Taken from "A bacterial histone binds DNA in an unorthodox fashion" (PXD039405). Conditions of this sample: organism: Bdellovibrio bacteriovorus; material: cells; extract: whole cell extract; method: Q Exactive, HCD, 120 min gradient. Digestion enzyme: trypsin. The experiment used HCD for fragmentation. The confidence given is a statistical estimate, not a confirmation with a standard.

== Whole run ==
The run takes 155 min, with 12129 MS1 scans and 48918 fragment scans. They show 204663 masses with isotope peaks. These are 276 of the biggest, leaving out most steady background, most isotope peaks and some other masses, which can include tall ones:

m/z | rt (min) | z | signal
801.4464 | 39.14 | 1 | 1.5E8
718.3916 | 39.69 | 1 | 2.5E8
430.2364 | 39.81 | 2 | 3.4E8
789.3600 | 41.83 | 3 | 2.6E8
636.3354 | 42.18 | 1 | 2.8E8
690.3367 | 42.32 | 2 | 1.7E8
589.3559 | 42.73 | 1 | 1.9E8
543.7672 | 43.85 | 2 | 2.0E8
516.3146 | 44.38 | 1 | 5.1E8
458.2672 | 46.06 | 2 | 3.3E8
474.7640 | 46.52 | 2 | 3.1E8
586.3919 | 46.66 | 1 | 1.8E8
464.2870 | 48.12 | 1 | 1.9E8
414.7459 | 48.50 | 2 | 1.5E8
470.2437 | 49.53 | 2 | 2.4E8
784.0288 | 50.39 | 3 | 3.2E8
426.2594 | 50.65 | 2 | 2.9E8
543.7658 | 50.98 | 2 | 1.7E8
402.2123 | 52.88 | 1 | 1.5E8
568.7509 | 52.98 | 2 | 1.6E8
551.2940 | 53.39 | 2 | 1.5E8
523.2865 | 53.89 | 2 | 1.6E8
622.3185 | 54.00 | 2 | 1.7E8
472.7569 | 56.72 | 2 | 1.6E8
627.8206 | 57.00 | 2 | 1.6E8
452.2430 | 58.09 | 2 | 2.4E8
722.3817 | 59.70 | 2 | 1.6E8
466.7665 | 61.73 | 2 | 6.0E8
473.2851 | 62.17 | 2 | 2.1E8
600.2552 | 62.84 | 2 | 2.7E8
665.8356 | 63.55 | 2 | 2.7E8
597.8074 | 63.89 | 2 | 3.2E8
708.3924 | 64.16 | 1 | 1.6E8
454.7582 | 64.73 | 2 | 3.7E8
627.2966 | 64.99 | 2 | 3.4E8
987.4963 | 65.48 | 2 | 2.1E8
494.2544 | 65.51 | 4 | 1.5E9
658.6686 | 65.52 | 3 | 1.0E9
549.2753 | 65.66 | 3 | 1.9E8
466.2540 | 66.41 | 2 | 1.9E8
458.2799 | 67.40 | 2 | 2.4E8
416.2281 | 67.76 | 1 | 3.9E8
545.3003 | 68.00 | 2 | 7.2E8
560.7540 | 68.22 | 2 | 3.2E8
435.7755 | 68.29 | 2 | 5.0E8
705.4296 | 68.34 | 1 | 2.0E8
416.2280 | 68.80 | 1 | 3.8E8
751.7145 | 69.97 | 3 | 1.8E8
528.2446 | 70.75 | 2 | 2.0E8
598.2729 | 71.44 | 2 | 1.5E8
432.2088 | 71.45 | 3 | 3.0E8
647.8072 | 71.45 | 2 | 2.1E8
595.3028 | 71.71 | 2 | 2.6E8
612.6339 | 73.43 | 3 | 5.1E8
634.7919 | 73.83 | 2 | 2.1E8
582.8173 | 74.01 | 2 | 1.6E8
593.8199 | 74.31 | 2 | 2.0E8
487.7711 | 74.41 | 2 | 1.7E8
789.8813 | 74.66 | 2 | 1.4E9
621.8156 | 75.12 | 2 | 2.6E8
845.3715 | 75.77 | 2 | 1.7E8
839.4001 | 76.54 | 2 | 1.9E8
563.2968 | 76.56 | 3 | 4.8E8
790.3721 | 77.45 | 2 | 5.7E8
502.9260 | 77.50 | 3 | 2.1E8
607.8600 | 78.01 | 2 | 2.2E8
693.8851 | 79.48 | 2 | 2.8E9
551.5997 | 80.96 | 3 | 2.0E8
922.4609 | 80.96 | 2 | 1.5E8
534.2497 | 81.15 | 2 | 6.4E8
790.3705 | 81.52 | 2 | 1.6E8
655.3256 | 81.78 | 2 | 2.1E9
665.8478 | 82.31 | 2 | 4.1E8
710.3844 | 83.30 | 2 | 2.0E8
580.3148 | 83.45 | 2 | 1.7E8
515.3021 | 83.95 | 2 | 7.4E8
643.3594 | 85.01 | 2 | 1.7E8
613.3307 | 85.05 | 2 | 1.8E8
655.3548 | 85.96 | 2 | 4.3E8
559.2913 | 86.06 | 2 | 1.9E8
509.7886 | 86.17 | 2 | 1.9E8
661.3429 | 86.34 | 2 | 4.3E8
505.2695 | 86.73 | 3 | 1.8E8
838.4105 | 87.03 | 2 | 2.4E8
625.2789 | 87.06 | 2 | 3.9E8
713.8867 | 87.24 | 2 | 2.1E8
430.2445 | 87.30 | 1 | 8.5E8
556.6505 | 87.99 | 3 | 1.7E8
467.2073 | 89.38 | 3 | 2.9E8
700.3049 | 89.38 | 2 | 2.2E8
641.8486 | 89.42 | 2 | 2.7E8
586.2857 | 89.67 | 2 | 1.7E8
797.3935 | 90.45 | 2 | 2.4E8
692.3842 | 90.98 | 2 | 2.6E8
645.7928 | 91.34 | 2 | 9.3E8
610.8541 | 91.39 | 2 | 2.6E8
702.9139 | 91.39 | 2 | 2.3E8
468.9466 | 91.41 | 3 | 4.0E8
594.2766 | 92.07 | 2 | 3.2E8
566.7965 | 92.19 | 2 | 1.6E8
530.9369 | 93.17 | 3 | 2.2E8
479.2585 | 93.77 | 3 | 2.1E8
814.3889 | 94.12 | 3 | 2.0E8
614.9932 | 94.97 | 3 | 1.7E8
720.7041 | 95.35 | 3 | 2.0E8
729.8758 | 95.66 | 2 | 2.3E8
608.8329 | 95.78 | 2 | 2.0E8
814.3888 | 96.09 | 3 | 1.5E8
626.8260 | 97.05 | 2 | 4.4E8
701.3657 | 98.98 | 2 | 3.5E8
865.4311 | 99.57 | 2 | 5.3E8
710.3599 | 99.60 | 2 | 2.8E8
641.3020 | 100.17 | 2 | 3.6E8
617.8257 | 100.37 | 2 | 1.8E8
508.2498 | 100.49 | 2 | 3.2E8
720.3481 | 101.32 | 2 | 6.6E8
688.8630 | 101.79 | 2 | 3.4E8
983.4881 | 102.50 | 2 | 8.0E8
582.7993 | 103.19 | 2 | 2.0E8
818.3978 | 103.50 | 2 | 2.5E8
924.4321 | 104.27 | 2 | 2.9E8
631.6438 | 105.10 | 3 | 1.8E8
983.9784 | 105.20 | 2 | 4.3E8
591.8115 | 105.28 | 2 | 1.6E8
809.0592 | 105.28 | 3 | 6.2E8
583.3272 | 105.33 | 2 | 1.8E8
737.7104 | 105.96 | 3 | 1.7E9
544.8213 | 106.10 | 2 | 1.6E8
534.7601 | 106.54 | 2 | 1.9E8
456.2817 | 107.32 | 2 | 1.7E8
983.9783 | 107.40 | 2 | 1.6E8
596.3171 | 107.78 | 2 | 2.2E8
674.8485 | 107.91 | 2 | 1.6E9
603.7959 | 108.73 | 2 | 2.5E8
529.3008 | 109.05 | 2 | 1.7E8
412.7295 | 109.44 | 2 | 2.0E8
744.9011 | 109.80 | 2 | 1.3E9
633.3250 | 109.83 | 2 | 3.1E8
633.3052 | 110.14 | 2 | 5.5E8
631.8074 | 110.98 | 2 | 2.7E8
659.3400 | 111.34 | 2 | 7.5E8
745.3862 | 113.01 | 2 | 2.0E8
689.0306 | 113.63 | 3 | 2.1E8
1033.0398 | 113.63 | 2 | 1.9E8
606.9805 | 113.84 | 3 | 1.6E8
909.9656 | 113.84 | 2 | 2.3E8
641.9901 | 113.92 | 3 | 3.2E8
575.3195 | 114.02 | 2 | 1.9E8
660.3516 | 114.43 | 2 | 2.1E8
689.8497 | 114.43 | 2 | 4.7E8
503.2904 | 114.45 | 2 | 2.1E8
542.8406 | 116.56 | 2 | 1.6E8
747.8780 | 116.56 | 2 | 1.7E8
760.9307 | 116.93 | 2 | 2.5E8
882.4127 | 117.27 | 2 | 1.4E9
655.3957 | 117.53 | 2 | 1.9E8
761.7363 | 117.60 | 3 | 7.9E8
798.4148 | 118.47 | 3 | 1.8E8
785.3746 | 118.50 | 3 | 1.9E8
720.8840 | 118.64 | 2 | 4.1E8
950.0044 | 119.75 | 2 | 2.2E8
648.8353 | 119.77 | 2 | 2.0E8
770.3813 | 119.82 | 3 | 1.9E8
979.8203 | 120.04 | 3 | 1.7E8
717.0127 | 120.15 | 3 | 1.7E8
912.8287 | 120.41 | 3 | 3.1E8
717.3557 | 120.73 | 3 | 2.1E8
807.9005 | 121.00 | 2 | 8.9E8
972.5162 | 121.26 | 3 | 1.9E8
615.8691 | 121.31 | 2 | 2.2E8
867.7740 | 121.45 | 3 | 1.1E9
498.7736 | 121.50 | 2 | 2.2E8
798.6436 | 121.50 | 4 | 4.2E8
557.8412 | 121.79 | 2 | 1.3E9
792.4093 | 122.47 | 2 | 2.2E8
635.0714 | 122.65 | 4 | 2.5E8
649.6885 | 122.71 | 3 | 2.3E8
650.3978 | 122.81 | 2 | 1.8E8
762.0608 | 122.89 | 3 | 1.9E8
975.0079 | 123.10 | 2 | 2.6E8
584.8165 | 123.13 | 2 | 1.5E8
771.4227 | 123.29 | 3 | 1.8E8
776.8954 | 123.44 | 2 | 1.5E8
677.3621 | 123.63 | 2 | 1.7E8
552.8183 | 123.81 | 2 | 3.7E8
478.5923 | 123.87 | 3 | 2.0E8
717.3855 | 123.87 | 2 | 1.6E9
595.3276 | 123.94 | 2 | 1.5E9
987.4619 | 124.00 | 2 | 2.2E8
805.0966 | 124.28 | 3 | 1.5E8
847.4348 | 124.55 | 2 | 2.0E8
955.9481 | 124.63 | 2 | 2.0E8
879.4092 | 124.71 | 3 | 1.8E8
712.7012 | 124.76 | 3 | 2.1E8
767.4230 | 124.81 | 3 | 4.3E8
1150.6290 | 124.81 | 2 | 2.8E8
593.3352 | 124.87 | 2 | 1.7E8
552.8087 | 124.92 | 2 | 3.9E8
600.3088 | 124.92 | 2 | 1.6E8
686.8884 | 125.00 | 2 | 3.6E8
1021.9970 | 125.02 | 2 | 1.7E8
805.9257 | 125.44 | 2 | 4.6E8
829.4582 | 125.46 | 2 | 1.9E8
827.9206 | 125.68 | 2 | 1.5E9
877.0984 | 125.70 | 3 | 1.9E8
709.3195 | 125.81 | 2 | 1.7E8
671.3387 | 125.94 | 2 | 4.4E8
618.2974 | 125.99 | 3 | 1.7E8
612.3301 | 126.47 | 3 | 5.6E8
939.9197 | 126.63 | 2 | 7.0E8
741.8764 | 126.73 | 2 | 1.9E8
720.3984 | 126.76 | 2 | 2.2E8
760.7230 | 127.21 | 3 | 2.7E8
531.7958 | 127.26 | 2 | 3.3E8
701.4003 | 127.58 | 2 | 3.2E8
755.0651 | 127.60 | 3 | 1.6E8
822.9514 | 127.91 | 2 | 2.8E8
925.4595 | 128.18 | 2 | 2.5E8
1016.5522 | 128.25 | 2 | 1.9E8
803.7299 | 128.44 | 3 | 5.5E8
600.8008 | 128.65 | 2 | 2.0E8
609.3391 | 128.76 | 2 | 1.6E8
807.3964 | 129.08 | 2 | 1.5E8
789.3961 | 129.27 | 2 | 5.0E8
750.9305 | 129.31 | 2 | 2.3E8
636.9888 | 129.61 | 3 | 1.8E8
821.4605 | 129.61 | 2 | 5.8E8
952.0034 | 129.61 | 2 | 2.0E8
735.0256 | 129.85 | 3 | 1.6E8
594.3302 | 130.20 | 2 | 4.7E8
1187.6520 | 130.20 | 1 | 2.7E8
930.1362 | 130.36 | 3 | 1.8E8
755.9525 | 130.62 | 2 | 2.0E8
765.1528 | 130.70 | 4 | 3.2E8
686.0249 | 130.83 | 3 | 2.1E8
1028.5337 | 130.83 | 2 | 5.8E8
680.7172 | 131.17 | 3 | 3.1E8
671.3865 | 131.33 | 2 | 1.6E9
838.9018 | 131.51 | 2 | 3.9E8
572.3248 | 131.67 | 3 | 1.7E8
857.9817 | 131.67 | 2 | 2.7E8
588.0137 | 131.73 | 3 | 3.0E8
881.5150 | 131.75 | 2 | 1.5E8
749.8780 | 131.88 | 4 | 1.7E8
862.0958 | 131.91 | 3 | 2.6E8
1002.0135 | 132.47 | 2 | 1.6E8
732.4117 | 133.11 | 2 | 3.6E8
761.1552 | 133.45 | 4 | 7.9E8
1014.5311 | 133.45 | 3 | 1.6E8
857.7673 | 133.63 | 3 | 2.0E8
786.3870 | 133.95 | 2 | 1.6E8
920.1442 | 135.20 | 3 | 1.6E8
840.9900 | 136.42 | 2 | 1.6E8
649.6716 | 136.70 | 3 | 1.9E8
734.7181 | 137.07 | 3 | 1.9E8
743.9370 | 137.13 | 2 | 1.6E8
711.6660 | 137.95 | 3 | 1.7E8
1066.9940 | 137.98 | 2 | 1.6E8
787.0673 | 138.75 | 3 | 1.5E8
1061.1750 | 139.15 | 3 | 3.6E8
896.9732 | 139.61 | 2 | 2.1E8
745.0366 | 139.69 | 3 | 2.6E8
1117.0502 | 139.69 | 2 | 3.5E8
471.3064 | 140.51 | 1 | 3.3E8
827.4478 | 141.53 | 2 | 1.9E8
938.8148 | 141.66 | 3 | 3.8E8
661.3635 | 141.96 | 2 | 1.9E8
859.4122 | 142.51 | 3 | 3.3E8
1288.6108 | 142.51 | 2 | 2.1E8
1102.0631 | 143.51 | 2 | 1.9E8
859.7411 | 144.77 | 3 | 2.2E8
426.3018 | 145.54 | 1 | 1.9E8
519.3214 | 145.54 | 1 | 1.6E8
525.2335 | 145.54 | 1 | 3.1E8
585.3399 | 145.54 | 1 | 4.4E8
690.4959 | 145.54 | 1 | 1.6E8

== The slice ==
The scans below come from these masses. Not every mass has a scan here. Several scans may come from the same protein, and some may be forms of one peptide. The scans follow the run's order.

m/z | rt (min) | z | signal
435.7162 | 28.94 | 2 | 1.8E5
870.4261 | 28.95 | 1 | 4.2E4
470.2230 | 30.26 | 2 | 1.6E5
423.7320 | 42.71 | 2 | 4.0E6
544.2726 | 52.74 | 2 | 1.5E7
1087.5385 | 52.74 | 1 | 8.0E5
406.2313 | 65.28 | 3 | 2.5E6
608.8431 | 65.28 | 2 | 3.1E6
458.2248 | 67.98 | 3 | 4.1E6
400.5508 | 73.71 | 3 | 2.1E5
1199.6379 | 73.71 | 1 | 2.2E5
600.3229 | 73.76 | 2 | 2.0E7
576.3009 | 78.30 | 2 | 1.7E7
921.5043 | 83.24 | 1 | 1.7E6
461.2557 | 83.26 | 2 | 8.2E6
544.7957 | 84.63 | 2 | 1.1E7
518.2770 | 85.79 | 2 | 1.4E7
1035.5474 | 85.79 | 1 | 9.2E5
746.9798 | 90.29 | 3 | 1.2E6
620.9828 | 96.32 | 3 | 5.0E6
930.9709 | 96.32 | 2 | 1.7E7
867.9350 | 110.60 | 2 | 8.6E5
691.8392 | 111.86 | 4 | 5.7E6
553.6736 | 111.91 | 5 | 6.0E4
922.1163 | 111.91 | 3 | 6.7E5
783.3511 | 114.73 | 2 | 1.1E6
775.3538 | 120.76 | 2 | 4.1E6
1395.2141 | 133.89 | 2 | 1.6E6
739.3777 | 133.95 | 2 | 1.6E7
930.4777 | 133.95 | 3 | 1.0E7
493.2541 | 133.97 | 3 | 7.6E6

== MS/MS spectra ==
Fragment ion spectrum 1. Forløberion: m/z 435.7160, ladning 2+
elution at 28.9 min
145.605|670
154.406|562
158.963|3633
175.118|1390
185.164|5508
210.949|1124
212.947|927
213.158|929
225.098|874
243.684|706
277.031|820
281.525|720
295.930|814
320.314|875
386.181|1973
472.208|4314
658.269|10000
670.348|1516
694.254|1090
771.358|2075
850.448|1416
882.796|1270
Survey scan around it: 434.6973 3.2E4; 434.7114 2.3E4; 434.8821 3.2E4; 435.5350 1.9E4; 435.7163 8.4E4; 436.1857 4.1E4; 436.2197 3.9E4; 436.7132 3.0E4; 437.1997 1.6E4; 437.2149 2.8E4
Putative peptide: VLADHC(cam)R (confidence 0.98)
Protein: Alanine--tRNA ligase (alaS, P61698)
Marked peaks:
y1 175.118
y3 472.208
y5 658.269
y6 771.358
y6^2+ 386.181
b2 213.158
a2 185.164

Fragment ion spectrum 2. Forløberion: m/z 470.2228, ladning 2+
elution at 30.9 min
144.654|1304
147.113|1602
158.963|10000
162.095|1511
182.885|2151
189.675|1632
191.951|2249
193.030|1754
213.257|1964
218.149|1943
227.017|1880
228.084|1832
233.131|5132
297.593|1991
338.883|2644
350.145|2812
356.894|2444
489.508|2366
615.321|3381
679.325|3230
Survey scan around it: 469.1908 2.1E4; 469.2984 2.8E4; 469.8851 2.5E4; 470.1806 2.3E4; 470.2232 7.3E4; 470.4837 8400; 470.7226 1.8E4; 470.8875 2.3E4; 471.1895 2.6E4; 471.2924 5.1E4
Putative peptide: unassigned

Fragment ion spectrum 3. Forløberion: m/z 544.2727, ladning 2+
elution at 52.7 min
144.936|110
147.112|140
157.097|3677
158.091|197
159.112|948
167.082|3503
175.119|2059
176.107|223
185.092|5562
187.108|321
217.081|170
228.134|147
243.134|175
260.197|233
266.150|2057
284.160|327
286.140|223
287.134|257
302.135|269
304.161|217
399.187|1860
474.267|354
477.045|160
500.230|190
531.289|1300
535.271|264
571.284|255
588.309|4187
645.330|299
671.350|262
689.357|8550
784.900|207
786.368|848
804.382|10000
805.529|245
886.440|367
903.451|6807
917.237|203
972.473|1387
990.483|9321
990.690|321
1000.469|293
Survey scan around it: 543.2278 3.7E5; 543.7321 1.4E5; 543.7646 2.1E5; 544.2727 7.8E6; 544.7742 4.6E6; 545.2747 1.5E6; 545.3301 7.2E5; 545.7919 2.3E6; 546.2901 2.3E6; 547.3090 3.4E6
Putative peptide: PSVDTGGGLER (confidence 0.99)
Protein: Alanine--tRNA ligase (alaS, P61698)
Marked peaks:
y1 175.119
y2 304.161
y4 474.267
y5 531.289
y5^2+ 266.150
y6 588.309
y7 689.357
y8 804.382
y9 903.451
y10 990.483
b2 185.092
b3 284.160
b4 399.187
b5 500.230
y1-17 158.091
y2-17 287.134
y6-17 571.284
y7-18 671.350
y8-18 786.368
y10-18 972.473
b2-18 167.082
a2 157.097
precursor-18^2+ 535.271
internal SV-28 159.112
internal SV 187.108
internal DT 217.081
internal GGL 228.134
internal LE 243.134
internal SVD 302.135

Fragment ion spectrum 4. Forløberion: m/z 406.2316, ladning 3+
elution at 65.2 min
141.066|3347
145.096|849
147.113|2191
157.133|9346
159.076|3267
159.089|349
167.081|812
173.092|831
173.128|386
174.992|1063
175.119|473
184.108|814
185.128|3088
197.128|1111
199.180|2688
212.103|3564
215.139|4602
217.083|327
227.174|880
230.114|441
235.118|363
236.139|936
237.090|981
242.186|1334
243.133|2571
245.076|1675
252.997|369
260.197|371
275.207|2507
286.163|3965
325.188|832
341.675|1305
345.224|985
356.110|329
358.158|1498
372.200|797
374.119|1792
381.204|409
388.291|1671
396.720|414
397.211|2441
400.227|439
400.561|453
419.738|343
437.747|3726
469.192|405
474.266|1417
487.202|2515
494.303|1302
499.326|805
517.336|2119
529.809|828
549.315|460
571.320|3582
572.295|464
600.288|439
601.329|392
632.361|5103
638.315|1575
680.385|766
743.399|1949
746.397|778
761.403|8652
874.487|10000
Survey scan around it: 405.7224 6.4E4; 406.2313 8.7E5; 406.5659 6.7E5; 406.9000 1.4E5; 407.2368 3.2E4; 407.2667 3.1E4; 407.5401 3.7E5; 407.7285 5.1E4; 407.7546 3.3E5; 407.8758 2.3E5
Putative peptide: GTAILEDELKK (confidence 0.99)
Protein: Alanine--tRNA ligase (alaS, P61698)
Marked peaks:
y1 147.113
y2 275.207
y3 388.291
y4 517.336
y5 632.361
y6 761.403
y6^2+ 381.204
y7 874.487
y7^2+ 437.747
y9^2+ 529.809
b2 159.076
b3 230.114
y4-18 499.326
y6-18 743.399
y6-18^2+ 372.200
b2-18 141.066
b3-18 212.103
b4-18 325.188
precursor-18^3+ 400.227
internal TA-28 145.096
internal AI-28 157.133
internal TA 173.092
internal AI 185.128
internal IL-28 199.180
internal LE-28 215.139
internal ED-28 217.083
internal IL 227.174
internal LK 242.186
internal LE 243.133
internal ED 245.076
internal EDE-18 356.110
internal LED 358.158
internal EDE 374.119
internal LEDE 487.202
precursor-18^3+ isotope 400.561

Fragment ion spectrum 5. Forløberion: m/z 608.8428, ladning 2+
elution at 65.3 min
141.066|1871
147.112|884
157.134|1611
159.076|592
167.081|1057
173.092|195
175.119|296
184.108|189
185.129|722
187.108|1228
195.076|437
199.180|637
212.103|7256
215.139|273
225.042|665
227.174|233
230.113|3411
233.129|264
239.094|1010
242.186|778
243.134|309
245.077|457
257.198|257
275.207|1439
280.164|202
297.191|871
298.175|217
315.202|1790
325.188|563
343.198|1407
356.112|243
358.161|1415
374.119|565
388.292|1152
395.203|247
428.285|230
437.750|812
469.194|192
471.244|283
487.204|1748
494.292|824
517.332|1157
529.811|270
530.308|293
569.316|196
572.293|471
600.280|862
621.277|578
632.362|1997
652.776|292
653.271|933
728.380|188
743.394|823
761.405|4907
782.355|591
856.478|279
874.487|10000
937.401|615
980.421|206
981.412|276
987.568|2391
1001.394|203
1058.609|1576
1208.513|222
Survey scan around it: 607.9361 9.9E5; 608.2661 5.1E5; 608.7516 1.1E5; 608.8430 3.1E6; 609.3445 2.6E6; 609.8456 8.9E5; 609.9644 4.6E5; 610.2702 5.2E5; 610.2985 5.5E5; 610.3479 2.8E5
Same neutral mass as scan 4, at another charge and at about the same time. Recurring here: that scan's y2, y3, y4, y5, y6, y7, y7^2+ and y9^2+.
Putative peptide: GTAILEDELKK (confidence 0.99)
Protein: Alanine--tRNA ligase (alaS, P61698)
Marked peaks:
y1 147.112
y2 275.207
y3 388.292
y4 517.332
y5 632.362
y6 761.405
y7 874.487
y7^2+ 437.750
y8 987.568
y8^2+ 494.292
y9 1058.609
y9^2+ 529.811
b2 159.076
b3 230.113
b4 343.198
y2-18 257.198
y6-18 743.394
y7-18 856.478
b2-18 141.066
b3-18 212.103
b4-18 325.188
a4 315.202
internal AI-28 157.134
internal TA 173.092
internal AI 185.129
internal IL-28 199.180
internal LE-28 215.139
internal IL 227.174
internal LK 242.186
internal LE 243.134
internal ED 245.077
internal EDE-18 356.112
internal LED 358.161
internal EDE 374.119
internal ILED 471.244
internal LEDE 487.204
y9^2+ isotope 530.308

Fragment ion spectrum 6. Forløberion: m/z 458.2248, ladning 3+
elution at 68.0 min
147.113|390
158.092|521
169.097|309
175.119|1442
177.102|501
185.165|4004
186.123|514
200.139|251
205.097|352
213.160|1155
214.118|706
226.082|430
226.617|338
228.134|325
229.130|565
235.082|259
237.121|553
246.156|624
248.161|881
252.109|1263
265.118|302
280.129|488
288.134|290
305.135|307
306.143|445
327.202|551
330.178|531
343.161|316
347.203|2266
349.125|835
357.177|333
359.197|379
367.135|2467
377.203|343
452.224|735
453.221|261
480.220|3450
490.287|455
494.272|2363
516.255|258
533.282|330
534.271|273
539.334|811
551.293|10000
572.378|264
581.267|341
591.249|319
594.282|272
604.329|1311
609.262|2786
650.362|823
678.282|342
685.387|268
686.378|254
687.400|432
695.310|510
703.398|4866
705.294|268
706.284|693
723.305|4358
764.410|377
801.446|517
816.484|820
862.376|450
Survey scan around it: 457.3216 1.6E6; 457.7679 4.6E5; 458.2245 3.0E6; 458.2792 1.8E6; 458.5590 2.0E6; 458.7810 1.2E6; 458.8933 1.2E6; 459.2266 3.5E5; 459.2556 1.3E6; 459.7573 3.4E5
Putative peptide: HNDLENVGFTAR (confidence 0.99)
Protein: Alanine--tRNA ligase (alaS, P61698)
Marked peaks:
y1 175.119
y2 246.156
y3 347.203
y4 494.272
y5 551.293
y6 650.362
y7 764.410
b2 252.109
b3 367.135
b4 480.220
b5 609.262
b5^2+ 305.135
b6 723.305
y1-17 158.092
y2-17 229.130
y3-17 330.178
y5-18 533.282
y5-17 534.271
b2-17 235.082
b3-18 349.125
b5-18 591.249
b6-18 705.294
b6-17 706.284
b8-17 862.376
a5 581.267
a6 695.310
precursor-18^3+ 452.224
internal GF-28 177.102
internal NV-28 186.123
internal GF 205.097
internal NV 214.118
internal GFT-18 288.134
internal GFT 306.143
internal LEN 357.177
Another precursor seems to contribute: INDGLAAIK [z=2] - y1 147.113, b2 228.134, b3 343.161, y6 572.378, y7 687.400, y8 801.446

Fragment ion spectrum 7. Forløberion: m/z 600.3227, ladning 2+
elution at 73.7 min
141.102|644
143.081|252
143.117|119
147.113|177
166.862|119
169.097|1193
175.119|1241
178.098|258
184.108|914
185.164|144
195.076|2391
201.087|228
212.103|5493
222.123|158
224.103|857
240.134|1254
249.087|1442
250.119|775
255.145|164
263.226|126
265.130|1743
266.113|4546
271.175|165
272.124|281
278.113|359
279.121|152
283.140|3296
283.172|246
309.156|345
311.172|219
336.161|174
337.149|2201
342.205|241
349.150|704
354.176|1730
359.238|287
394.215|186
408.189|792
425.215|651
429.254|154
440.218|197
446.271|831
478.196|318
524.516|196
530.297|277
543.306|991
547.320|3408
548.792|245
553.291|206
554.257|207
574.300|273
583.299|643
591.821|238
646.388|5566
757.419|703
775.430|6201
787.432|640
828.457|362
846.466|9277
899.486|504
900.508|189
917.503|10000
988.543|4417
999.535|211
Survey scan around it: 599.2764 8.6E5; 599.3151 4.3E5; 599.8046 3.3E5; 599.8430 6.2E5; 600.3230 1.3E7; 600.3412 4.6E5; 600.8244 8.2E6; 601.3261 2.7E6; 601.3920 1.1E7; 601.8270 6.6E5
Putative peptide: NPAAAEVTSALR (confidence 0.99)
Protein: Alanine--tRNA ligase (alaS, P61698)
Marked peaks:
y1 175.119
y3 359.238
y4 446.271
y5 547.320
y6 646.388
y7 775.430
y8 846.466
y9 917.503
y10 988.543
y11^2+ 543.306
b2 212.103
b3 283.140
b4 354.176
b5 425.215
b6 554.257
y2-17 271.175
y5-17 530.297
y7-18 757.419
y8-18 828.457
y9-18 899.486
b2-17 195.076
b3-18 265.130
b3-17 266.113
b4-17 337.149
b5-17 408.189
a2 184.108
a3 255.145
internal PA-28 141.102
internal AA 143.081
internal PA 169.097
internal AE 201.087
internal PAA 240.134
internal AAE 272.124
internal PAAA 311.172

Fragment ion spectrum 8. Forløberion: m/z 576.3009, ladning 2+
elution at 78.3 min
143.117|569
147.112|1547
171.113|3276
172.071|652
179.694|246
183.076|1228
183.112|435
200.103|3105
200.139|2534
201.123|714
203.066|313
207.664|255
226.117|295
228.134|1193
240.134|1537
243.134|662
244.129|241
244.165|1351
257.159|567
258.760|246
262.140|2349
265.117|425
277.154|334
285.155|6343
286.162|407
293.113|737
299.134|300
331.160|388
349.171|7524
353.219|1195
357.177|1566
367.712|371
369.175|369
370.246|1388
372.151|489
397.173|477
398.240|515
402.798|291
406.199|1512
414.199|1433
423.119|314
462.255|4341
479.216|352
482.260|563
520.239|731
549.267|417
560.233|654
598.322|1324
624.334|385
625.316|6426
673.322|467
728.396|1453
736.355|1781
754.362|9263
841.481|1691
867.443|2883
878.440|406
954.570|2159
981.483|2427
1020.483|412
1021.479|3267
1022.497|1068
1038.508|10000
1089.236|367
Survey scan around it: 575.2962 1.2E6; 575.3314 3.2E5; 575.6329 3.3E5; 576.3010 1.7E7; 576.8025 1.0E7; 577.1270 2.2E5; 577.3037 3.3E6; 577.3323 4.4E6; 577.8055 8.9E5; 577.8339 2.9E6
Putative peptide: IGNIEYISDK (confidence 0.99)
Protein: Alanine--tRNA ligase (alaS, P61698)
Marked peaks:
y1 147.112
y2 262.140
y3 349.171
y4 462.255
y5 625.316
y6 754.362
y7 867.443
y8 981.483
y9 1038.508
b2 171.113
b3 285.155
b4 398.240
y2-18 244.129
y3-18 331.160
y6-18 736.355
y6-17^2+ 369.175
y9-17 1021.479
b6-17 673.322
a2 143.117
a3 257.159
a4 370.246
internal GN 172.071
internal IS-18 183.112
internal NI-28 200.139
internal IS 201.123
internal SD 203.066
internal NI 228.134
internal IE 243.134
internal EY-28 265.117
internal YI 277.154
internal EY 293.113
internal NIE 357.177
internal IEY 406.199
internal GNIE 414.199
internal YISD 479.216
internal NIEY 520.239

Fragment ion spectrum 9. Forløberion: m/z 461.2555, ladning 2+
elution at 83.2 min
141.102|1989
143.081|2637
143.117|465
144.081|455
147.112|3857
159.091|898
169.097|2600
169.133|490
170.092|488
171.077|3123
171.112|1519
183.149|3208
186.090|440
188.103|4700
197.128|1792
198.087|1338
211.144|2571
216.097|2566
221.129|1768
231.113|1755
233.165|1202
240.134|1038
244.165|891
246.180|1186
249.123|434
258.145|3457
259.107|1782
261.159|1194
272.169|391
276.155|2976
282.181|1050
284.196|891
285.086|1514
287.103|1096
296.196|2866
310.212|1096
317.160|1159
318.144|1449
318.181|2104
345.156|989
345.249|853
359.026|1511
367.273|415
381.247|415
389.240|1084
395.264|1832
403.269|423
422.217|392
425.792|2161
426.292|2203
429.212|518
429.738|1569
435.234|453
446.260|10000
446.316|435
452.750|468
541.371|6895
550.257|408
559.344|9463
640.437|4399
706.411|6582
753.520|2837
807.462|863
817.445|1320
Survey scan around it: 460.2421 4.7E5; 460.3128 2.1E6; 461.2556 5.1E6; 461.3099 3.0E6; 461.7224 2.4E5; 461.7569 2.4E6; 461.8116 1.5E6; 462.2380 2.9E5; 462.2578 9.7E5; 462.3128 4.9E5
Putative peptide: NTFLGLEK (confidence 0.99)
Protein: Alanine--tRNA ligase (alaS, P61698)
Marked peaks:
y1 147.112
y2 276.155
y3 389.240
y4 446.260
y5 559.344
y6 706.411
y7 807.462
b2 216.097
y2-18 258.145
b2-18 198.087
b3-18 345.156
a2 188.103
internal LGL 284.196
internal FLG 318.181
Another precursor seems to contribute: APIVPVVVK [z=2] - b2 169.097, y2 246.180, b3 282.181, y3 345.249, b4 381.247, y5 541.371, y6 640.437, y7 753.520

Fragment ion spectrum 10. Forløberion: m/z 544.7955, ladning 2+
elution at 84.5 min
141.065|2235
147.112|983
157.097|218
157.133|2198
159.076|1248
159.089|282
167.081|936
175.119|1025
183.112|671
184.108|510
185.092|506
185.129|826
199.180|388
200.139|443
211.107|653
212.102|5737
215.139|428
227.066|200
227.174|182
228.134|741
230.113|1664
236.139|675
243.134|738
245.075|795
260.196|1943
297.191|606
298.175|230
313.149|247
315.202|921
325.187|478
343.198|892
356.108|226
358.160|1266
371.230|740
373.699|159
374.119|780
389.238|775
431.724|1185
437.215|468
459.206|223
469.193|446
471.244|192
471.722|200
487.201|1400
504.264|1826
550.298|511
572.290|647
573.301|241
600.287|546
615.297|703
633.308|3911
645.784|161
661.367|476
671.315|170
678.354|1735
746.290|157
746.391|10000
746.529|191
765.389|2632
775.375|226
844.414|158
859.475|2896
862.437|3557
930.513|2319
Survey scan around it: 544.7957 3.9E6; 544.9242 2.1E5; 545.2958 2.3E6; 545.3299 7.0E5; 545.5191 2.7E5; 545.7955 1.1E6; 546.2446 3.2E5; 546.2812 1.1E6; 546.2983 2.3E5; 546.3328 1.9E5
Relative to scan 5, this peptide measures about 128.09 Da lighter. Recurring here: scan 5's b2, b3, b4 and y1. Moved by the same mass: that scan's y3 to 260.196 (y2 here), y4 to 389.238 (y3 here), y5 to 504.264 (y4 here), y6 to 633.308 (y5 here), y7 to 746.391 (y6 here).
Putative peptide: GTAILEDELK (confidence 0.99)
Protein: Alanine--tRNA ligase (alaS, P61698)
Marked peaks:
y1 147.112
y2 260.196
y3 389.238
y4 504.264
y5 633.308
y6 746.391
y6^2+ 373.699
y7 859.475
y8 930.513
b2 159.076
b3 230.113
b4 343.198
y3-18 371.230
y5-18 615.297
b2-18 141.065
b3-18 212.102
b4-18 325.187
a4 315.202
internal AI-28 157.133
internal AI 185.129
internal IL-28 199.180
internal LE-28 215.139
internal ED-18 227.066
internal IL 227.174
internal LE 243.134
internal ED 245.075
internal EDE-18 356.108
internal LED 358.160
internal EDE 374.119
internal ILED 471.244
internal LEDE 487.201

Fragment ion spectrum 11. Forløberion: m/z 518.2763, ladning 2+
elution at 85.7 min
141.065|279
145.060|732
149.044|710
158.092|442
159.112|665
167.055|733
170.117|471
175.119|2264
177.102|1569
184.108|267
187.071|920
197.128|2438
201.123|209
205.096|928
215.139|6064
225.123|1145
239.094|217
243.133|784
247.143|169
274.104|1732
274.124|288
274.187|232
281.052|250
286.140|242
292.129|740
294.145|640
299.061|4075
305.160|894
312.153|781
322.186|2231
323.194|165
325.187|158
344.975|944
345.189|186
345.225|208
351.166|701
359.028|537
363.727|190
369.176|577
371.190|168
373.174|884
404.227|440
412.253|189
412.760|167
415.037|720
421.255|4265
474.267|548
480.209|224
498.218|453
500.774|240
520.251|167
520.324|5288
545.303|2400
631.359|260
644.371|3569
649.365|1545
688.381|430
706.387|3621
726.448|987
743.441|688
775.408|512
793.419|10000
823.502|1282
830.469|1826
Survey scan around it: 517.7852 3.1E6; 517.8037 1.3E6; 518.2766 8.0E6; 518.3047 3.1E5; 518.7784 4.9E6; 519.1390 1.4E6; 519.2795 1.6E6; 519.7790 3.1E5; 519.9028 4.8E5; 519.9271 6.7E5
Putative peptide: ELSGEVVFR (confidence 0.99)
Protein: Alanine--tRNA ligase (alaS, P61698)
Marked peaks:
y1 175.119
y2 322.186
y3 421.255
y4 520.324
y5 649.365
y5^2+ 325.187
y6 706.387
y7 793.419
b2 243.133
y1-17 158.092
y2-17 305.160
y3-17 404.227
y5-18 631.359
y6-18 688.381
y7-18 775.408
b2-18 225.123
b3-18 312.153
b4-18 369.176
b5-18 498.218
a2 215.139
internal SG 145.060
internal GE 187.071
internal LS 201.123
internal VF 247.143
internal SGE 274.104
internal GEV 286.140
internal SGEV 373.174
Another precursor seems to contribute: GFSVVAEAVR [z=2] - b2 205.096, y2 274.187, b3 292.129, y3 345.225, y4 474.267, y5 545.303, y6 644.371, y7 743.441, y8 830.469

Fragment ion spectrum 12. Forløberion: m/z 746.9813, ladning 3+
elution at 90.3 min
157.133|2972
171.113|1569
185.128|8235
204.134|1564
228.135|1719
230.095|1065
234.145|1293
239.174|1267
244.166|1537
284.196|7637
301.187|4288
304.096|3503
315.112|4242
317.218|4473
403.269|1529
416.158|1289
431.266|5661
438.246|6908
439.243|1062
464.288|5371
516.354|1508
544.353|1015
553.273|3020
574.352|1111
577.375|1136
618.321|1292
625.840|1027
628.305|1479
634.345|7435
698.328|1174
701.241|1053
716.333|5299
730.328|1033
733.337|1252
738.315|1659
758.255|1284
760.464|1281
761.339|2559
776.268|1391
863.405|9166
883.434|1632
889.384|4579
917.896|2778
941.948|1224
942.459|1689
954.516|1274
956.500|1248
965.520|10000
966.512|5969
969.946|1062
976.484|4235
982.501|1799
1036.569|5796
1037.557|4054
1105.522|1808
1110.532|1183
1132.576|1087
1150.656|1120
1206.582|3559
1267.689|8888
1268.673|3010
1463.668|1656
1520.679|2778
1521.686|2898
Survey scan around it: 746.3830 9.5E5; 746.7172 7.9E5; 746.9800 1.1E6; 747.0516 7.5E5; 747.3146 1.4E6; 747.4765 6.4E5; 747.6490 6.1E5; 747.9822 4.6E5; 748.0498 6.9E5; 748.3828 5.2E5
Putative peptide: MGDTGPC(cam)GPC(cam)TEIFYDHGPK (confidence 0.99)
Protein: Alanine--tRNA ligase (alaS, P61698)
Marked peaks:
y2 244.166
y3 301.187
y4 438.246
y5 553.273
y6 716.333
y7 863.405
y8 976.484
y9 1105.522
y10 1206.582
y12 1463.668
y13 1520.679
y15^2+ 889.384
y16^2+ 917.896
b3 304.096
b8 776.268
y6-18 698.328
b7-18 701.241
b8-18 758.255
internal GPC(cam) 315.112
internal YDH 416.158
y13 isotope 1521.686

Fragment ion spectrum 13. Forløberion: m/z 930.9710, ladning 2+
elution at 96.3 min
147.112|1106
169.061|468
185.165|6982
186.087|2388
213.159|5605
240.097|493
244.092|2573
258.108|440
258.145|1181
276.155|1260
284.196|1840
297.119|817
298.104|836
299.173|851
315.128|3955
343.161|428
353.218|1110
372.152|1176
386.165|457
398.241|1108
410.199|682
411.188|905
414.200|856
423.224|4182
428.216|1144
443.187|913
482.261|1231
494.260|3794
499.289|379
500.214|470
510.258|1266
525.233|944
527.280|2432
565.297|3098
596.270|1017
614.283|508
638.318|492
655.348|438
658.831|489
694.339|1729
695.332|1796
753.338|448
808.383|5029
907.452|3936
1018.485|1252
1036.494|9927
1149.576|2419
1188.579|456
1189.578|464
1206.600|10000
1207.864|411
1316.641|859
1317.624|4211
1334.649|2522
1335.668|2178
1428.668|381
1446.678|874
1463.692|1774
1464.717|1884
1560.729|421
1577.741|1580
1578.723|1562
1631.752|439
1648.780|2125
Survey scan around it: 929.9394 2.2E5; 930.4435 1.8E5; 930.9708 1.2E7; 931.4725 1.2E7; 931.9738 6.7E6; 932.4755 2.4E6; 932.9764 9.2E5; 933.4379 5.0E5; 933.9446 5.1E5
Putative peptide: VIANEQGIEVNEAAFEK (confidence 0.99)
Protein: Alanine--tRNA ligase (alaS, P61698)
Marked peaks:
y1 147.112
y2 276.155
y3 423.224
y4 494.260
y5 565.297
y6 694.339
y7 808.383
y8 907.452
y9 1036.494
y10 1149.576
y11 1206.600
y12 1334.649
y13 1463.692
y14 1577.741
y15 1648.780
b2 213.159
b3 284.196
b4 398.241
b5 527.280
y2-18 258.145
y9-18 1018.485
y11-18 1188.579
y11-17 1189.578
y12-18 1316.641
y12-17 1317.624
y12-18^2+ 658.831
y13-17 1446.678
y14-17 1560.729
y15-17 1631.752
b5-17 510.258
b6-17 638.318
b7-17 695.332
a2 185.165
a5 499.289
internal AN 186.087
internal EQ-18 240.097
internal NE 244.092
internal EQ 258.108
internal ANE-18 297.119
internal IAN 299.173
internal ANE 315.128
internal EVN 343.161
internal NEQ 372.152
internal NEAA 386.165
internal VNEA 414.200
internal IANE 428.216
internal ANEQ 443.187

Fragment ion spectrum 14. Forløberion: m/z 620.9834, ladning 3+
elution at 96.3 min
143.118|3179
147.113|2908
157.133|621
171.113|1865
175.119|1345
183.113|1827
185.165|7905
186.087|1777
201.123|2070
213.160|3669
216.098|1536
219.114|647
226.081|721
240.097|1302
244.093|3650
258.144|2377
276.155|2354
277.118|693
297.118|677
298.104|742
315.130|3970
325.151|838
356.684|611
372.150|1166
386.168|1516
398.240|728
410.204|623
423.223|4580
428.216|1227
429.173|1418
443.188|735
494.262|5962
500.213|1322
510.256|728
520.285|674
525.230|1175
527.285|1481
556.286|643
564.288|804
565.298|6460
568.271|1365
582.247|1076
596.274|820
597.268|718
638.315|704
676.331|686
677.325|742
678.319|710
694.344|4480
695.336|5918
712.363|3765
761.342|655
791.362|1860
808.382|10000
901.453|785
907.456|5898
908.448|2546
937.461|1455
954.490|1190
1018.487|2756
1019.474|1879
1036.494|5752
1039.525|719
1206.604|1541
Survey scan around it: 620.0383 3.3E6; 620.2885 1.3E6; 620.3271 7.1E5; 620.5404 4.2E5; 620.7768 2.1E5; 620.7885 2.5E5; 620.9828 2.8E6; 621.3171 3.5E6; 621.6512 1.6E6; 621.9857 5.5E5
Same neutral mass as scan 13, at another charge and at about the same time. The peaks in common include that scan's y3, y4, y5, y6, y7, y8, y9 and y11.
Putative peptide: VIANEQGIEVNEAAFEK (confidence 0.99)
Protein: Alanine--tRNA ligase (alaS, P61698)
Marked peaks:
y1 147.113
y2 276.155
y3 423.223
y4 494.262
y5 565.298
y6 694.344
y7 808.382
y8 907.456
y9 1036.494
y11 1206.604
b2 213.160
b4 398.240
b5 527.285
b7 712.363
b9 954.490
y2-18 258.144
y6-18 676.331
y7-17 791.362
y9-18 1018.487
y9-17 1019.474
b5-17 510.256
b6-17 638.315
b7-17 695.336
b9-17 937.461
a2 185.165
internal GI-28 143.118
internal GI 171.113
internal AN 186.087
internal NE-28 216.098
internal AF 219.114
internal NE-18 226.081
internal NE 244.093
internal FE 277.118
internal ANE-18 297.118
internal ANE 315.130
internal NEQ 372.150
internal NEAA 386.168
internal IANE 428.216
internal NEQG 429.173
internal ANEQ 443.188

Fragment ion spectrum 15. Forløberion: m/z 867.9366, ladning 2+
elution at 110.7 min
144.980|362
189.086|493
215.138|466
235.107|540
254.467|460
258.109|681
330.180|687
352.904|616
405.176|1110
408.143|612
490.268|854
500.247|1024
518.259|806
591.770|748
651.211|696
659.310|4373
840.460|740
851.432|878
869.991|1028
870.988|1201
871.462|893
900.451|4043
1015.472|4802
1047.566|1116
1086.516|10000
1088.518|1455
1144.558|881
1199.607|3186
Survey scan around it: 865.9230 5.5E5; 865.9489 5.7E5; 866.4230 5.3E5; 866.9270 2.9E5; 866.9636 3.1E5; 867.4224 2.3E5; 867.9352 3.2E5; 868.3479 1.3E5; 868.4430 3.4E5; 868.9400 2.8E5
Putative peptide: STSFLIADGALPSNEGR (confidence 0.90)
Protein: Alanine--tRNA ligase (alaS, P61698)
Marked peaks:
y6 659.310
y9 900.451
y10 1015.472
y11 1086.516
y12 1199.607
b2 189.086
b3-18 258.109
b4-18 405.176
b5-18 518.259
internal SF 235.107

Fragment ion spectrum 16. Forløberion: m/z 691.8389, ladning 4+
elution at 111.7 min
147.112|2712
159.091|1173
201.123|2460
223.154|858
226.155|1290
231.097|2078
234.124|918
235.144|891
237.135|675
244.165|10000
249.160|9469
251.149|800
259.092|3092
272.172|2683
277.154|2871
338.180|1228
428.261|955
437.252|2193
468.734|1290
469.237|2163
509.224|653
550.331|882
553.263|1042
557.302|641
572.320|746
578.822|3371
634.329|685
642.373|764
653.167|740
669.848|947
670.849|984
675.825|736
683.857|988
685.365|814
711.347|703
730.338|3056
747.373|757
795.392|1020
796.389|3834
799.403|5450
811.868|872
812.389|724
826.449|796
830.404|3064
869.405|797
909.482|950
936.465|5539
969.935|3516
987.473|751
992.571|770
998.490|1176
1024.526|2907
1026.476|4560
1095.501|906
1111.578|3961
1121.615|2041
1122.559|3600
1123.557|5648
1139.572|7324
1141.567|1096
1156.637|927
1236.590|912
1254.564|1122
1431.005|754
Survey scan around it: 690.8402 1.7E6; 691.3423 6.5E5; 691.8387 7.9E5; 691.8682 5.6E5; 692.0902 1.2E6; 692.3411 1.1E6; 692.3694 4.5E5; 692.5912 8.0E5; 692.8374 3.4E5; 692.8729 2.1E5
Putative peptide: LYVTVHISDDEAADIWHNQEGVPR (confidence 0.99)
Protein: Alanine--tRNA ligase (alaS, P61698)
Marked peaks:
y2 272.172
y4 428.261
y5 557.302
y6 685.365
y7 799.403
y8 936.465
y8^2+ 468.734
y9 1122.559
y11^2+ 675.825
y12^2+ 711.347
y17^2+ 969.935
y18^2+ 1026.476
y19^3+ 730.338
b2 277.154
y9-17^2+ 553.263
b19-18^2+ 1095.501
a2 249.160
internal TVH 338.180
internal VTVH 437.252
imm(W) 159.091

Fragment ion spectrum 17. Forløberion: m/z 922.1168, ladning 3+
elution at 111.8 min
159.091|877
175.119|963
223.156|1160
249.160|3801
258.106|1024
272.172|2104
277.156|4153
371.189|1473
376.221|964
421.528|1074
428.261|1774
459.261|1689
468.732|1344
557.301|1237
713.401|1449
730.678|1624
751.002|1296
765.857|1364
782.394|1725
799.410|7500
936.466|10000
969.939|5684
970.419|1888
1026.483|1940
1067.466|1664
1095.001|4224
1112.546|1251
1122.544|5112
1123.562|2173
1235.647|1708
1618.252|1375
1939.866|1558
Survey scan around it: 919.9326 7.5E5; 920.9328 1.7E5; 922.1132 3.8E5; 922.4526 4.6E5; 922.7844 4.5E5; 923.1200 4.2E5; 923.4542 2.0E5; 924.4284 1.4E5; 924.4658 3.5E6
Same neutral mass as scan 16, at another charge and at about the same time. Shared peaks include scan 16's y4, y5, y7, y8, y8^2+, y9, y17^2+ and y18^2+.
Putative peptide: LYVTVHISDDEAADIWHNQEGVPR (confidence 0.99)
Protein: Alanine--tRNA ligase (alaS, P61698)
Marked peaks:
y1 175.119
y2 272.172
y4 428.261
y5 557.301
y7 799.410
y8 936.466
y8^2+ 468.732
y9 1122.544
y10 1235.647
y17^2+ 969.939
y18^2+ 1026.483
y19^2+ 1095.001
b2 277.156
b3 376.221
b6 713.401
y7-17 782.394
b4-18 459.261
a2 249.160
imm(W) 159.091

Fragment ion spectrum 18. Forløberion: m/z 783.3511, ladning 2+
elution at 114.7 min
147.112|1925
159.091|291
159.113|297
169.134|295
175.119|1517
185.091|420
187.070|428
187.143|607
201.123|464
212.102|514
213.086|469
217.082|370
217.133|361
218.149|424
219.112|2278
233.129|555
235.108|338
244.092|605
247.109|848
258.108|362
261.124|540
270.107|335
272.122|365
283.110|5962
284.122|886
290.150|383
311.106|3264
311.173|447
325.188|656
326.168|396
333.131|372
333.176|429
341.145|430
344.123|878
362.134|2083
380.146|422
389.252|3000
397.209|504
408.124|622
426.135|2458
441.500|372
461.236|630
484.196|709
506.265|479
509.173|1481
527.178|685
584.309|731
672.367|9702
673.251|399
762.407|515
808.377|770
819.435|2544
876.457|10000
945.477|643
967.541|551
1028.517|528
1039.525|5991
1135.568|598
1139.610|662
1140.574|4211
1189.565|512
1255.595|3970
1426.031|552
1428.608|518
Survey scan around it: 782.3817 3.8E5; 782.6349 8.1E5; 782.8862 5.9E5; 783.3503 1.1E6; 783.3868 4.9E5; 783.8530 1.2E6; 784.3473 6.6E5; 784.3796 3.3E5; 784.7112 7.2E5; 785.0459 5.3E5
Putative peptide: M(ox)YDTYGFPADLTR (confidence 0.99)
Protein: Alanine--tRNA ligase (alaS, P61698)
Marked peaks:
y1 175.119
y3 389.252
y6 672.367
y7 819.435
y8 876.457
y9 1039.525
y10 1140.574
y11 1255.595
b2 311.106
b3 426.135
b4 527.178
b2-64 247.109
b3-64 362.134
b3-18 408.124
b4-18 509.173
a2 283.110
internal AD 187.070
internal DT 217.082
internal PAD 284.122
internal YDT 380.146
internal PADL 397.209

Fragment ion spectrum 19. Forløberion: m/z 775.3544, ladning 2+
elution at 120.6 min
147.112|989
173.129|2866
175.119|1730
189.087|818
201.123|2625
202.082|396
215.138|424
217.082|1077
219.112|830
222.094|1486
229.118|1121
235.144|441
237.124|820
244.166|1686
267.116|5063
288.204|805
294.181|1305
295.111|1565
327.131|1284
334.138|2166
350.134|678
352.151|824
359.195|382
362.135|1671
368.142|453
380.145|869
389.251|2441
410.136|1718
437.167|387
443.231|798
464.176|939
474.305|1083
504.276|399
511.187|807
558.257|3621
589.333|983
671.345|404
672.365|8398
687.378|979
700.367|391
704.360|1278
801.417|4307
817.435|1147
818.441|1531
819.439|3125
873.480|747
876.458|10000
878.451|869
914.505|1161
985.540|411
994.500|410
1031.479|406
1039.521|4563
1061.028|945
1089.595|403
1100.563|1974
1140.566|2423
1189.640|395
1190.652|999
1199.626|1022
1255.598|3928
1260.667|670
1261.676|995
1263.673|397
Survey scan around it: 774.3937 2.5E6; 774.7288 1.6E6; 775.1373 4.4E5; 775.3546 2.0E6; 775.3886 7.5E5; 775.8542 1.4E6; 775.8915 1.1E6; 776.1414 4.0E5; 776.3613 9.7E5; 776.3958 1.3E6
Relative to scan 18, the neutral mass is about 15.99 Da lighter. The peaks in common include scan 18's y1, y3, y6, y7, y8, y9, y10 and y11. Shifted by that mass: scan 18's b2 to 295.111, b3 to 410.136, b4 to 511.187.
Putative peptide: MYDTYGFPADLTR (confidence 0.99)
Protein: Alanine--tRNA ligase (alaS, P61698)
Marked peaks:
y1 175.119
y3 389.251
y4 504.276
y6 672.365
y7 819.439
y8 876.458
y9 1039.521
y10 1140.566
y11 1255.598
b2 295.111
b3 410.136
b4 511.187
y7-18 801.417
a2 267.116
internal DL-28 201.123
internal LT 215.138
internal DT 217.082
internal DL 229.118
internal YDT-18 362.135
internal YDT 380.145
internal DTYG 437.167
Another precursor seems to contribute: STYVDALPTMIDPK [z=2] - y1 147.112, b2 189.087, y2 244.166, b3 352.151, y3 359.195, y6 704.360, y8 914.505, y9 985.540, y10 1100.563

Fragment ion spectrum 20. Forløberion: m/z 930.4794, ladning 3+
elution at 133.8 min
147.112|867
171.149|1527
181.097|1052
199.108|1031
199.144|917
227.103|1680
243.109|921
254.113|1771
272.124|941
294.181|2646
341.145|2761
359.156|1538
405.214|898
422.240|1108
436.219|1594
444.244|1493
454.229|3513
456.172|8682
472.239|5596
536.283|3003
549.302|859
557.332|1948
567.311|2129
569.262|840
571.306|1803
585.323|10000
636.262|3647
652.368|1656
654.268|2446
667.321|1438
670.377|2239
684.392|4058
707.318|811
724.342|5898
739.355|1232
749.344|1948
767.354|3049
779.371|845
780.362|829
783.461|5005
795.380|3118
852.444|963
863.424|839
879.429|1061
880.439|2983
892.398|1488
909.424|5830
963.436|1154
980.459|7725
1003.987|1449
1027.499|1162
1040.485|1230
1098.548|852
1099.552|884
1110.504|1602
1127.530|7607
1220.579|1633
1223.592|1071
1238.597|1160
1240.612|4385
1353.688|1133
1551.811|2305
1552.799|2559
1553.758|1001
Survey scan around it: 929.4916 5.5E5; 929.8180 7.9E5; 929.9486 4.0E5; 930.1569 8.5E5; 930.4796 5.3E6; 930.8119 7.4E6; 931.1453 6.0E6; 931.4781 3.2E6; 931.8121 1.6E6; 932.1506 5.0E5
Putative peptide: VVPSSSLIPENDPTLLFANAGMNQFK (confidence 0.99)
Protein: Alanine--tRNA ligase (alaS, P61698)
Marked peaks:
y1 147.112
y2 294.181
y3 422.240
y4 536.283
y5 667.321
y6 724.342
y7 795.380
y8 909.424
y9 980.459
y10 1127.530
y11 1240.612
y12 1353.688
y14 1551.811
y18^2+ 1003.987
b2 199.144
b7 670.377
b8 783.461
y3-17 405.214
y6-17 707.318
y8-17 892.398
y9-17 963.436
y10-17 1110.504
y11-17 1223.592
b7-18 652.368
a2 171.149
internal PT-18 181.097
internal PT 199.108
internal PE 227.103
internal NQ 243.109
internal PSS-18 254.113
internal PSS 272.124
internal PEN 341.145
internal PSSS 359.156
internal IPEN 454.229
internal PEND 456.172
internal PSSSL 472.239
internal PSSSLI 585.323
internal PENDPT 654.268

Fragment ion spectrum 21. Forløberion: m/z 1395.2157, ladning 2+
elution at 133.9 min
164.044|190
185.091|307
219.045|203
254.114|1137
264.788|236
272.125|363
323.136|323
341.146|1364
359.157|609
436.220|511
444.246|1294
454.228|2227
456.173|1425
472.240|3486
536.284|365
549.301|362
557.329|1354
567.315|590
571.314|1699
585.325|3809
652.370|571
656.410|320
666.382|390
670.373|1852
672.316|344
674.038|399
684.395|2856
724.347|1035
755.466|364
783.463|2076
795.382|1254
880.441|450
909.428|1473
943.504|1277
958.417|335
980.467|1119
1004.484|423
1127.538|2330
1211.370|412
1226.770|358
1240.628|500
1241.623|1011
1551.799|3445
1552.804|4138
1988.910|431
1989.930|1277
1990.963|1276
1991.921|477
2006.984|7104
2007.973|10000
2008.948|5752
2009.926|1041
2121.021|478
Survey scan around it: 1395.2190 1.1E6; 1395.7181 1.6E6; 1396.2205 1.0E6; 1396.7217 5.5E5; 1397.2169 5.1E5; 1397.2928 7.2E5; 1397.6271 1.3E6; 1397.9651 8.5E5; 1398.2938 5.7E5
The same neutral mass as scan 20, at another charge and at about the same time. Shared peaks include that scan's y4, y6, y7, y8, y9, y10, y11 and y14.
Putative peptide: VVPSSSLIPENDPTLLFANAGMNQFK (confidence 0.90)
Protein: Alanine--tRNA ligase (alaS, P61698)
Marked peaks:
y4 536.284
y6 724.347
y7 795.382
y8 909.428
y9 980.467
y10 1127.538
y11 1240.628
y14 1551.799
y18 2006.984
b7 670.373
b8 783.463
y18-17 1989.930
b7-18 652.370
a8 755.466
internal PSS-18 254.114
internal PSS 272.125
internal PEN-18 323.136
internal PEN 341.146
internal PSSS 359.157
internal IPEN 454.228
internal PEND 456.173
internal PSSSL 472.240
internal PSSSLI 585.325
y14 isotope 1552.804
y18 isotope 2007.973

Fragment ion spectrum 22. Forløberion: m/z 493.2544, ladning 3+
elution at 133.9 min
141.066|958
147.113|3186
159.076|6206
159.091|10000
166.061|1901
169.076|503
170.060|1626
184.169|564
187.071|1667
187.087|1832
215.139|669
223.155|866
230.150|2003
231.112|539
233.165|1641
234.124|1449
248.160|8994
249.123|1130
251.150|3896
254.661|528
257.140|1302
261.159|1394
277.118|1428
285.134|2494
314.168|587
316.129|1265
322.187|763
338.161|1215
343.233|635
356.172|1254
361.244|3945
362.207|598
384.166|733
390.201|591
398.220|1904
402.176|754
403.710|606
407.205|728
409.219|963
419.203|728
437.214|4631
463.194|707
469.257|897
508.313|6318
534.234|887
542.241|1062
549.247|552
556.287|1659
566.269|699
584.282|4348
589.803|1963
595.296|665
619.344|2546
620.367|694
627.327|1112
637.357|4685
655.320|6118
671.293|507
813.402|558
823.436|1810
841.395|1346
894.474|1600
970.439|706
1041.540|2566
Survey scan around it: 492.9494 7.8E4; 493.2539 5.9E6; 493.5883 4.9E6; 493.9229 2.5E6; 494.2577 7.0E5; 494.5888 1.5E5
Putative peptide: DAIHFAWEFLTK (confidence 0.99)
Protein: Alanine--tRNA ligase (alaS, P61698)
Marked peaks:
y1 147.113
y2 248.160
y3 361.244
y4 508.313
y4^2+ 254.661
y5 637.357
y6 823.436
y7 894.474
y8 1041.540
y9^2+ 589.803
b2 187.071
b4 437.214
b5 584.282
b6 655.320
b7 841.395
b8 970.439
y2-18 230.150
y3-18 343.233
y5-18 619.344
y6-17^2+ 403.710
b4-18 419.203
b5-18 566.269
a2 159.076
a4 409.219
a5 556.287
a6 627.327
a7 813.402
internal LT 215.139
internal IH-28 223.155
internal FL-28 233.165
internal EF-28 249.123
internal IH 251.150
internal HF-28 257.140
internal FL 261.159
internal EF 277.118
internal HF 285.134
internal WE 316.129
internal AIH 322.187
internal HFA 356.172
internal FLT 362.207
internal EFL 390.201
internal IHF 398.220
internal WEF 463.194
internal AIHF 469.257
internal FAWE 534.234
imm(W) 159.091

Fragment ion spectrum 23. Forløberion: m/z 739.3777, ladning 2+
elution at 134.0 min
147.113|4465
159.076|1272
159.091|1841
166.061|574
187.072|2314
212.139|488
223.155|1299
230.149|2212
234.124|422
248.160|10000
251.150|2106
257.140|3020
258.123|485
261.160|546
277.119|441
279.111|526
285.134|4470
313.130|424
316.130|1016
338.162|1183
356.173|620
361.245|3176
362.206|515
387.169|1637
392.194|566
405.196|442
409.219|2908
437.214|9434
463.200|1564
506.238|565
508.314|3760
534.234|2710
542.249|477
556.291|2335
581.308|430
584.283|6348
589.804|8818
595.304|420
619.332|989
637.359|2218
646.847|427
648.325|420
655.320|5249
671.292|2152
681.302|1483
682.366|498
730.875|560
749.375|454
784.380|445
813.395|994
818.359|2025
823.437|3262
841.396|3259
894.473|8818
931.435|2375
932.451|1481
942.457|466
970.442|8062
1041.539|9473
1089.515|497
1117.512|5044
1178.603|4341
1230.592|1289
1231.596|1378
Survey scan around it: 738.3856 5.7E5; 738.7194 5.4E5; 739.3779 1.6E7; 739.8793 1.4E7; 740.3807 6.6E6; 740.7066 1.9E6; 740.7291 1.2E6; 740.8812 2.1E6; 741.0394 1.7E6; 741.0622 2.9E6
The same neutral mass as scan 22, in a different charge state and at about the same time. Shared peaks include scan 22's y2, y3, y4, y5, y6, y7, y8 and y9^2+.
Putative peptide: DAIHFAWEFLTK (confidence 0.99)
Protein: Alanine--tRNA ligase (alaS, P61698)
Marked peaks:
y1 147.113
y2 248.160
y3 361.245
y4 508.314
y5 637.359
y6 823.437
y7 894.473
y8 1041.539
y9 1178.603
y9^2+ 589.804
b2 187.072
b4 437.214
b5 584.283
b6 655.320
b7 841.396
b8 970.442
b9 1117.512
b10 1230.592
y2-18 230.149
a2 159.076
a4 409.219
a5 556.291
a9 1089.515
internal IH-28 223.155
internal IH 251.150
internal HF-28 257.140
internal AW 258.123
internal FL 261.160
internal EF 277.119
internal HF 285.134
internal WE 316.130
internal HFA 356.173
internal FLT 362.206
internal AWE 387.169
internal WEF 463.200
internal FAWE 534.234
internal HFAW 542.249
imm(W) 159.091
b10 isotope 1231.596

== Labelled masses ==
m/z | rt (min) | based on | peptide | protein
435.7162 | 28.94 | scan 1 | VLADHC(cam)R | alaS
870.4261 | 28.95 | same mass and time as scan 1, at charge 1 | VLADHC(cam)R | alaS
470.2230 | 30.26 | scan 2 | not assigned | -
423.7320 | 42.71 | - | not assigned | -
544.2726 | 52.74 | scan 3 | PSVDTGGGLER | alaS
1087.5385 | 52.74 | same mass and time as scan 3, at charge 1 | PSVDTGGGLER | alaS
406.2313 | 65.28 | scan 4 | GTAILEDELKK | alaS
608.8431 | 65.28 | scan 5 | GTAILEDELKK | alaS
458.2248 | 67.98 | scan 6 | HNDLENVGFTAR | alaS
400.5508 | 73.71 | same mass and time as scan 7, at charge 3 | NPAAAEVTSALR | alaS
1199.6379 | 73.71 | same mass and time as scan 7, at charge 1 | NPAAAEVTSALR | alaS
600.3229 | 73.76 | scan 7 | NPAAAEVTSALR | alaS
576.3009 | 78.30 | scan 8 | IGNIEYISDK | alaS
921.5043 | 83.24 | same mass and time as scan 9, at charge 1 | NTFLGLEK | alaS
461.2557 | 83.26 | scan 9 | NTFLGLEK | alaS
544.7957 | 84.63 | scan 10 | GTAILEDELK | alaS
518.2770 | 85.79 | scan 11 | ELSGEVVFR | alaS
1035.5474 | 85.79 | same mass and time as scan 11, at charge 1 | ELSGEVVFR | alaS
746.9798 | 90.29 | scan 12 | MGDTGPC(cam)GPC(cam)TEIFYDHGPK | alaS
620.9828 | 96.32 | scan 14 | VIANEQGIEVNEAAFEK | alaS
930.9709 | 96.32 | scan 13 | VIANEQGIEVNEAAFEK | alaS
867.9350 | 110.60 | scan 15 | STSFLIADGALPSNEGR | alaS
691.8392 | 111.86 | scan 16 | LYVTVHISDDEAADIWHNQEGVPR | alaS
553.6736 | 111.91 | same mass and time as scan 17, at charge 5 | LYVTVHISDDEAADIWHNQEGVPR | alaS
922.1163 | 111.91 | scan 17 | LYVTVHISDDEAADIWHNQEGVPR | alaS
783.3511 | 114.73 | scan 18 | M(ox)YDTYGFPADLTR | alaS
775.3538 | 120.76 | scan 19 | MYDTYGFPADLTR | alaS
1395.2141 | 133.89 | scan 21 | VVPSSSLIPENDPTLLFANAGMNQFK | alaS
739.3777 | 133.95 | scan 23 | DAIHFAWEFLTK | alaS
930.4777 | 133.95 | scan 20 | VVPSSSLIPENDPTLLFANAGMNQFK | alaS
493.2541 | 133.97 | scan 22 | DAIHFAWEFLTK | alaS

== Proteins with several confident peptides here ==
- Scans 1, 3, 4, 5, 6, 7, 8, 9, 10, 11, 12, 13, 14, 15, 16, 17, 18, 19, 20, 21, 22 and 23: 16 peptides of Alanine--tRNA ligase (alaS, P61698). These scans cover residues 21-54, 73-84, 104-115, 124-147, 161-180, 223-233, 260-269, 275-310, 378-388 and 396-434 of its 907 residues.